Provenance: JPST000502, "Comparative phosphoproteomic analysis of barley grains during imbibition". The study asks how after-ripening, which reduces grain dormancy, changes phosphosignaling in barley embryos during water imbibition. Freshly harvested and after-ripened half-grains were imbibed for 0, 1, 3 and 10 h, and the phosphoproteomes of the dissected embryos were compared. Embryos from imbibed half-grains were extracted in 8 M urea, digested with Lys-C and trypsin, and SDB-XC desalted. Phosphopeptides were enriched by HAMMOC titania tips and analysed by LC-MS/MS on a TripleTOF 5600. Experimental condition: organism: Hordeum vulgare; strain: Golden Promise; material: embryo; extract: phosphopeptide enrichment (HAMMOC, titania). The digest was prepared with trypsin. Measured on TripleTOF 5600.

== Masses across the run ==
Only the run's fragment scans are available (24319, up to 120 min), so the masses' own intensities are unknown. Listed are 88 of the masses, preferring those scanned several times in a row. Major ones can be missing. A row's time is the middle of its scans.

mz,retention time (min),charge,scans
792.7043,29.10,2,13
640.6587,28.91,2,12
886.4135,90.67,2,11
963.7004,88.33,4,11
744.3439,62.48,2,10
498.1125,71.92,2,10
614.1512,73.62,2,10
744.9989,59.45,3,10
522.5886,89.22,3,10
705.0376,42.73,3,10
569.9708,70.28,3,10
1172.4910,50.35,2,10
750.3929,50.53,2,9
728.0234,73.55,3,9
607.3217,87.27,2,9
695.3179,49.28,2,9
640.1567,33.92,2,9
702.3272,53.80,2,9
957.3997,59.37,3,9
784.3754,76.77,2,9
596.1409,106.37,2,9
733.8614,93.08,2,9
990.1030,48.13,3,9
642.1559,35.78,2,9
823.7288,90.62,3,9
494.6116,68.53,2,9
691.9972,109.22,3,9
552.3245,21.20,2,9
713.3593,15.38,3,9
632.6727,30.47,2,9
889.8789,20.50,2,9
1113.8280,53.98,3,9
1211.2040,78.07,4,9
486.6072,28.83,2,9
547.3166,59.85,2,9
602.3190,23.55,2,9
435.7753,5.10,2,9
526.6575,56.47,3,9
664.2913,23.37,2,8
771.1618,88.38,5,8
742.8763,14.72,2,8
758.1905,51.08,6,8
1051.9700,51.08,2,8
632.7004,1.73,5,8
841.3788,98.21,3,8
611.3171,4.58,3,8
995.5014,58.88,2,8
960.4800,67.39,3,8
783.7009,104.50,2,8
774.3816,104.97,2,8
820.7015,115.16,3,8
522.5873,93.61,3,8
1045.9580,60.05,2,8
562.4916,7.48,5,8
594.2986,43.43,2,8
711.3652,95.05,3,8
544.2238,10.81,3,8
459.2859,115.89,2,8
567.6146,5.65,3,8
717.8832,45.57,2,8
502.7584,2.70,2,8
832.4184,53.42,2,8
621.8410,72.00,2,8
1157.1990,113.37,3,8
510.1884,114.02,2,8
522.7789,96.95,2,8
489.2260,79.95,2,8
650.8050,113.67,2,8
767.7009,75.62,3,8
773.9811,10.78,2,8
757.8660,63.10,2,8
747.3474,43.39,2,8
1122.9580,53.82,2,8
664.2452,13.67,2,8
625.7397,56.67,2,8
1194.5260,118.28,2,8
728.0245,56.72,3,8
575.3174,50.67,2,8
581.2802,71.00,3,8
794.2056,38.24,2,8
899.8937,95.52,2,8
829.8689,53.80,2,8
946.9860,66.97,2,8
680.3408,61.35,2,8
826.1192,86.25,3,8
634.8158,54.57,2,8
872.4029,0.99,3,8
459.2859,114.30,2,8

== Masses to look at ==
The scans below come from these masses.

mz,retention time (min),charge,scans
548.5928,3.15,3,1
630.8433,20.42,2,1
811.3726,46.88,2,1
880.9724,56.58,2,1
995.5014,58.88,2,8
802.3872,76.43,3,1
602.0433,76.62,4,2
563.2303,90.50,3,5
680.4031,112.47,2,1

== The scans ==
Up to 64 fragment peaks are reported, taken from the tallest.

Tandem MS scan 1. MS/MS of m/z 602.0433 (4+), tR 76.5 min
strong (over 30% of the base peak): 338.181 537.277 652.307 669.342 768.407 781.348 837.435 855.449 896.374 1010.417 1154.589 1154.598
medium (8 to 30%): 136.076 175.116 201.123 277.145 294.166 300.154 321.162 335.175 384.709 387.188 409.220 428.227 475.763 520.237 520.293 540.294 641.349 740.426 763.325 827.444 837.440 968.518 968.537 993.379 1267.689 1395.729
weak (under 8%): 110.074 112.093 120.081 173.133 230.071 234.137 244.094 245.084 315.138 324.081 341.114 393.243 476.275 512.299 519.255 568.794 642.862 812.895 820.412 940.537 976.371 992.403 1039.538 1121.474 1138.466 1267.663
Peptide: HRVFEVSLADLQNDEDQAYR
P(correct): 99%
Close rivals: none
Interpreted peaks: 120.08 immonium F, 136.08 immonium Y, 175.12 y1, 201.12 internal SL, 244.09 internal DQ, 277.15 b2-17, 294.17 b2, 300.15 internal LAD, 321.16 y2-17, 335.18 b5^2, 338.18 y2, 384.71 b6^2, 387.19 internal SLAD, 393.24 b3, 409.22 y3, 428.23 b7^2, 475.76 b8-18^2, 520.29 b9^2, 537.28 y4, 540.29 b4, 568.79 b10-18^2, 641.35 a5, 652.31 y5, 669.34 b5, 763.33 y6-18, 768.41 b6, 781.35 y6, 812.90 b14^2, 837.44 b7-18, 855.45 b7, 896.37 y7, 940.54 a8, 968.54 b8, 992.40 y8-18, 993.38 y8-17, 1010.42 y8, 1138.47 y9, 1154.60 b10, 1267.69 b11, 1395.73 b12

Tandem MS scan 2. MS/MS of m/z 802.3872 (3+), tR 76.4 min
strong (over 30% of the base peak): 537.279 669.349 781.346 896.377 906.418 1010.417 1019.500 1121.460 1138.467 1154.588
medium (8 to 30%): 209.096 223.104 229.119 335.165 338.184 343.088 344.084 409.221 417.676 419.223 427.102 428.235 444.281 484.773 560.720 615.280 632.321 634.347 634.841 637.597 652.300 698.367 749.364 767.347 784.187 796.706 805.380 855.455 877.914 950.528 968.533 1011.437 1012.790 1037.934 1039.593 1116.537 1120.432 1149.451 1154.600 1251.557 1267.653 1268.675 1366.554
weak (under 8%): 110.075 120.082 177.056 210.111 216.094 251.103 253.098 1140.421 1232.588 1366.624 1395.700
The same neutral mass as scan 1, at another charge and at about the same time. The peaks in common include that scan's y2, y3, y4, y5, y6, y7, y8 and y9.
Peptide: HRVFEVSLADLQNDEDQAYR
P(correct): 99%
Close rivals: none
Interpreted peaks: 120.08 immonium F, 229.12 internal EV, 338.18 y2, 409.22 y3, 419.22 b7-18^2, 428.24 b7^2, 484.77 b8^2, 537.28 y4, 634.35 b11^2, 652.30 y5, 669.35 b5, 698.37 b12^2, 767.35 y13-17^2, 781.35 y6, 796.71 precursor-17^3, 855.46 b7, 896.38 y7, 950.53 b8-18, 968.53 b8, 1010.42 y8, 1121.46 y9-17, 1138.47 y9, 1154.60 b10, 1251.56 y10

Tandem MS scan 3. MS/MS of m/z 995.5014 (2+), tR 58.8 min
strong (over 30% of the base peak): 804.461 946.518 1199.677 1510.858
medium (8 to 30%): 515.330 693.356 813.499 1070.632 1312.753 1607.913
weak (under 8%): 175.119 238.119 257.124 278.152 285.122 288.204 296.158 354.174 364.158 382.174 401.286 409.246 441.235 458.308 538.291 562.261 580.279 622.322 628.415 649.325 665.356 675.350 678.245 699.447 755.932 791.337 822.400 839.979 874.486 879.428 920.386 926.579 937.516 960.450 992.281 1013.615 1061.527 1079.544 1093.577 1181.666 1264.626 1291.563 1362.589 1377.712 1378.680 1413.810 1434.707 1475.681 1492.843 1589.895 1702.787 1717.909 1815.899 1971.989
Peptide: SGS(+79.97)APPTIEGSLNAIGGLLR
P(correct): 80%
Close rivals: S(+79.97)GSAPPTIEGSLNAIGGLLR, 15%
Interpreted peaks (top candidate): 175.12 y1, 278.15 internal PPT-18, 285.12 b4-98, 288.20 y2, 296.16 internal PPT, 382.17 b5-98, 401.29 y3, 409.25 internal PPTI, 441.24 internal PTIE, 458.31 y4, 515.33 y5, 538.29 internal PPTIE, 580.28 b7-98, 628.42 y6, 678.25 b7, 693.36 b8-98, 699.45 y7, 755.93 y15^2, 791.34 b8, 804.46 y16^2, 813.50 y8, 822.40 b9-98, 839.98 y17^2, 874.49 y18-98^2, 879.43 b10-98, 920.39 b9, 926.58 y9, 946.52 precursor-98^2, 1013.62 y10, 1070.63 y11, 1079.54 b12-98, 1181.67 y12-18, 1199.68 y12, 1264.63 b14-98, 1291.56 b13, 1312.75 y13, 1362.59 b14, 1377.71 b15-98, 1413.81 y14, 1434.71 b16-98, 1475.68 b15, 1492.84 y15-18, 1510.86 y15, 1589.90 y16-18, 1607.91 y16, 1702.79 b18, 1717.91 b19-98, 1815.90 b19

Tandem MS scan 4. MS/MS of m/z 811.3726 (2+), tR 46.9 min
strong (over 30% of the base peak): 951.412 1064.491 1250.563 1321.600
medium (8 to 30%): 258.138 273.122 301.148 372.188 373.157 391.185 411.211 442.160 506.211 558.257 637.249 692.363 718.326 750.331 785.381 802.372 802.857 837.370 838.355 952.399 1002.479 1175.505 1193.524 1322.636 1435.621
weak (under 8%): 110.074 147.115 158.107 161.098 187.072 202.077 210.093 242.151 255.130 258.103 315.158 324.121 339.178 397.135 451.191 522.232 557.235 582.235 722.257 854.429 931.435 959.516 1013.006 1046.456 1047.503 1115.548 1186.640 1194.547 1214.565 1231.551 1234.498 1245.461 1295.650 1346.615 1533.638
Peptide: VSNAGELNSLMDDEK
P(correct): 99%
Close rivals: none
Interpreted peaks: 147.12 y1, 187.07 internal GE, 273.12 internal SNA, 301.15 b3, 372.19 b4, 391.19 y3, 506.21 y4, 558.26 b6, 637.25 y5, 718.33 y13^2, 750.33 y6, 785.38 b8, 802.37 precursor-18^2, 802.86 precursor-17^2, 837.37 y7, 951.41 y8, 1064.49 y9, 1175.51 y10-18, 1193.52 y10, 1231.55 b12, 1250.56 y11, 1321.60 y12, 1346.62 b13, 1435.62 y13

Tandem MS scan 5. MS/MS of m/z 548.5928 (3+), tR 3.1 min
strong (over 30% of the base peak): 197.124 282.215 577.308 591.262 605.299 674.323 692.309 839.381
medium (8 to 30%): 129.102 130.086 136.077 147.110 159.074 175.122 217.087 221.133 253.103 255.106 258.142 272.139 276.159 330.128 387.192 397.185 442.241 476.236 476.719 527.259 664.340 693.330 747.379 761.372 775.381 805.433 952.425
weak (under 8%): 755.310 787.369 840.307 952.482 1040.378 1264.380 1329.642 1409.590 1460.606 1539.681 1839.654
Peptide: DRIGYSM(+15.99)ITDAEEK
P(correct): 99%
Close rivals: none
Interpreted peaks: 129.10 y1-18, 130.09 y1-17, 136.08 immonium Y, 147.11 y1, 255.11 b2-17, 258.14 y2-18, 272.14 b2, 276.16 y2, 330.13 internal AEE, 387.19 y3-18, 442.24 b4, 476.24 y4, 476.72 y8^2, 527.26 b9^2, 577.31 a5, 591.26 y5, 605.30 b5, 674.32 b6-18, 692.31 y6, 787.37 y7-18, 839.38 b7, 952.43 y8

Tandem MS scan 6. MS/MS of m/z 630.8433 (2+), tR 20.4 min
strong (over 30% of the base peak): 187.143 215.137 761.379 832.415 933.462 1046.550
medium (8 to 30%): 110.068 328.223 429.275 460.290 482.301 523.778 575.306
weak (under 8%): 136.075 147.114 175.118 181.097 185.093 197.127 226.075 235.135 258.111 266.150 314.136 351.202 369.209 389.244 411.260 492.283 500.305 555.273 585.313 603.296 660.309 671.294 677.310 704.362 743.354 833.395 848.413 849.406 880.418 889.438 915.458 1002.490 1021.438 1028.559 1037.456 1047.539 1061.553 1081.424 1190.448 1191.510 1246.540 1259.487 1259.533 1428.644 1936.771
Peptide: TIITAGEDATIR
P(correct): 99%
Close rivals: none
Interpreted peaks: 175.12 y1, 187.14 a2, 197.13 b2-18, 215.14 b2, 328.22 b3, 389.24 y3, 411.26 b4-18, 429.28 b4, 460.29 y4, 482.30 b5-18, 500.31 b5, 523.78 y10^2, 575.31 y5, 704.36 y6, 743.35 y7-18, 761.38 y7, 832.42 y8, 915.46 y9-18, 933.46 y9, 1046.55 y10

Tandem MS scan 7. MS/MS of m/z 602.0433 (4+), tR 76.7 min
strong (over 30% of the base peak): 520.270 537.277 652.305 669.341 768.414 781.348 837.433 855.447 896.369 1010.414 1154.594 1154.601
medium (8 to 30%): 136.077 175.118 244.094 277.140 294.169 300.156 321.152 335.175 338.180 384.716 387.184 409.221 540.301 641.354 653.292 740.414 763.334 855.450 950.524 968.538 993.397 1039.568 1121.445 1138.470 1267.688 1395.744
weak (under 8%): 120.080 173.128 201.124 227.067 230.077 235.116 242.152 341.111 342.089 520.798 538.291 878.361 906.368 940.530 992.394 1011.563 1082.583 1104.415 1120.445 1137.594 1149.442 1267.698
The same precursor as scan 1 and at about the same time. The peaks in common include that scan's y2, y3, y4, y5, y6, y7, y8 and y9.
Peptide: HRVFEVSLADLQNDEDQAYR
P(correct): 99%
Close rivals: none
Interpreted peaks: 120.08 immonium F, 136.08 immonium Y, 173.13 internal SL-28, 175.12 y1, 201.12 internal SL, 230.08 internal ND, 242.15 internal LQ, 244.09 internal DQ, 277.14 b2-17, 294.17 b2, 300.16 internal LAD, 321.15 y2-17, 335.18 b5^2, 338.18 y2, 384.72 b6^2, 387.18 internal SLAD, 409.22 y3, 537.28 y4, 540.30 b4, 641.35 a5, 652.31 y5, 669.34 b5, 763.33 y6-18, 768.41 b6, 781.35 y6, 837.43 b7-18, 855.45 b7, 878.36 y7-18, 896.37 y7, 940.53 a8, 950.52 b8-18, 968.54 b8, 992.39 y8-18, 993.40 y8-17, 1010.41 y8, 1039.57 b9, 1120.45 y9-18, 1121.45 y9-17, 1138.47 y9, 1154.59 b10, 1267.69 b11, 1395.74 b12

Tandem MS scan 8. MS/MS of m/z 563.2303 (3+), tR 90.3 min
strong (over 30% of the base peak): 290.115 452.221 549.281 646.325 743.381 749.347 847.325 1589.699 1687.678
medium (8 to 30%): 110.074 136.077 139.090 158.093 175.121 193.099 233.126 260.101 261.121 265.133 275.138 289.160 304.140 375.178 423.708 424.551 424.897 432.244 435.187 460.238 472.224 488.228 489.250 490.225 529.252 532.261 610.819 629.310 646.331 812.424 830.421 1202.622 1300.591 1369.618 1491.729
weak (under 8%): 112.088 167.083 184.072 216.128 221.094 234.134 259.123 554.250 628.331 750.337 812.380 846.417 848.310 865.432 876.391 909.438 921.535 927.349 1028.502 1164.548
Peptide: GYS(+79.97)PHRS(+79.97)PPPYGGR
P(correct): 95%
Close rivals: none
Interpreted peaks: 110.07 immonium H, 112.09 immonium R-17, 136.08 immonium Y, 158.09 y1-17, 175.12 y1, 193.10 a2, 221.09 b2, 233.13 internal PY-28, 261.12 internal PY, 275.14 y5^2, 289.16 y3, 290.12 b3-98, 452.22 y4, 532.26 y5-17, 549.28 y5, 629.31 y6-17, 646.33 y6, 743.38 y7, 847.33 b7-98, 1202.62 y11-98, 1300.59 y11, 1369.62 y12-98, 1687.68 precursor

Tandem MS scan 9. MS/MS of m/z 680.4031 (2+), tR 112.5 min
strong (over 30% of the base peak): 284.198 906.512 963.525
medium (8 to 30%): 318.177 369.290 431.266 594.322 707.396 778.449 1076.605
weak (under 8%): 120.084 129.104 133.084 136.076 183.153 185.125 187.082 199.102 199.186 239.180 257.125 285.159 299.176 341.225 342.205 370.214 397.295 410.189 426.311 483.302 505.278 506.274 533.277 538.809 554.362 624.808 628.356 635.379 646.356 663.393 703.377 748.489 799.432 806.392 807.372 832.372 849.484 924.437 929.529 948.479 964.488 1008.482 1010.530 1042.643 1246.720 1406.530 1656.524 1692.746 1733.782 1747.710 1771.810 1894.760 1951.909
Peptide: LGLLGGAALYLGNK
P(correct): 99%
Close rivals: none
Interpreted peaks: 129.10 y1-18, 136.08 immonium Y, 257.13 internal GGAA, 284.20 b3, 285.16 internal LGN, 318.18 y3, 431.27 y4, 538.81 y11^2, 594.32 y5, 635.38 b8-18, 707.40 y6, 778.45 y7, 849.48 y8, 906.51 y9, 929.53 b10, 963.53 y10, 1042.64 b11, 1076.61 y11, 1246.72 y13

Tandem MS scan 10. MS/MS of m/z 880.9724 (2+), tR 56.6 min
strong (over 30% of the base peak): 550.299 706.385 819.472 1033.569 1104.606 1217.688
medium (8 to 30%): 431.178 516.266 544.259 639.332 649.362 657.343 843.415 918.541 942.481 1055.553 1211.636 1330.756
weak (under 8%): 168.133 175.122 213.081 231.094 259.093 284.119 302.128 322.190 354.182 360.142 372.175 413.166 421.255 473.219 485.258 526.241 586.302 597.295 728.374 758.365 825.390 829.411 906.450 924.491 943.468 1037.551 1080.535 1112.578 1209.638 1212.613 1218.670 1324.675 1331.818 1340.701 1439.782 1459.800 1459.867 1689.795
Peptide: ATEELIADVLGVEVFR
P(correct): 99%
Close rivals: none
Interpreted peaks: 175.12 y1, 259.09 internal EE, 284.12 b3-18, 322.19 y2, 360.14 internal TEE, 372.18 internal EEL, 413.17 b4-18, 421.26 y3, 431.18 b4, 485.26 internal EELI, 516.27 a5, 526.24 b5-18, 544.26 b5, 550.30 y4, 639.33 b6-18, 649.36 y5, 657.34 b6, 706.39 y6, 728.37 b7, 819.47 y7, 825.39 b8-18, 843.42 b8, 918.54 y8, 942.48 b9, 1033.57 y9, 1037.55 b10-18, 1055.55 b10, 1104.61 y10, 1112.58 b11, 1211.64 b12, 1217.69 y11, 1330.76 y12, 1340.70 b13, 1439.78 b14, 1459.80 y13

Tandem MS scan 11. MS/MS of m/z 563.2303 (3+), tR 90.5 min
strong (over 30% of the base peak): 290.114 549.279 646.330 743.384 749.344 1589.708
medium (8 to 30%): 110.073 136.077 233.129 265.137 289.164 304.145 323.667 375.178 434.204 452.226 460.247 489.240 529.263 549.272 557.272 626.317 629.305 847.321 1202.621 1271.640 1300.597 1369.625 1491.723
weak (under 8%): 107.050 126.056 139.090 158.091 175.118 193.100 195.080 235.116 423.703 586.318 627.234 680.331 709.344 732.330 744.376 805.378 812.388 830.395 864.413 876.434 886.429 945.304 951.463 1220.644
Same precursor as scan 8 and at about the same time. Recurring here: that scan's y1, y3, y4, y5, y6, y7 and y11.
Peptide: GYS(+79.97)PHRS(+79.97)PPPYGGR
P(correct): 99%
Close rivals: none
Interpreted peaks: 110.07 immonium H, 136.08 immonium Y, 158.09 y1-17, 175.12 y1, 193.10 a2, 289.16 y3, 290.11 b3-98, 323.67 y6^2, 434.20 y11^3, 452.23 y4, 549.28 y5, 629.31 y6-17, 646.33 y6, 680.33 b6-98, 743.38 y7, 847.32 b7-98, 945.30 b7, 1202.62 y11-98, 1300.60 y11, 1369.63 y12-98

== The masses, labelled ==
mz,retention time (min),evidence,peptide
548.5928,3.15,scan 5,DRIGYSM(+15.99)ITDAEEK
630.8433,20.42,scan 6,TIITAGEDATIR
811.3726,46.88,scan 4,VSNAGELNSLMDDEK
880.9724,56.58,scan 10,ATEELIADVLGVEVFR
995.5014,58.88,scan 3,SGS(+79.97)APPTIEGSLNAIGGLLR (site uncertain)
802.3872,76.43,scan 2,HRVFEVSLADLQNDEDQAYR
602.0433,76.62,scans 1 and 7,HRVFEVSLADLQNDEDQAYR
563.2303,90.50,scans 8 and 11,GYS(+79.97)PHRS(+79.97)PPPYGGR
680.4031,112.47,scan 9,LGLLGGAALYLGNK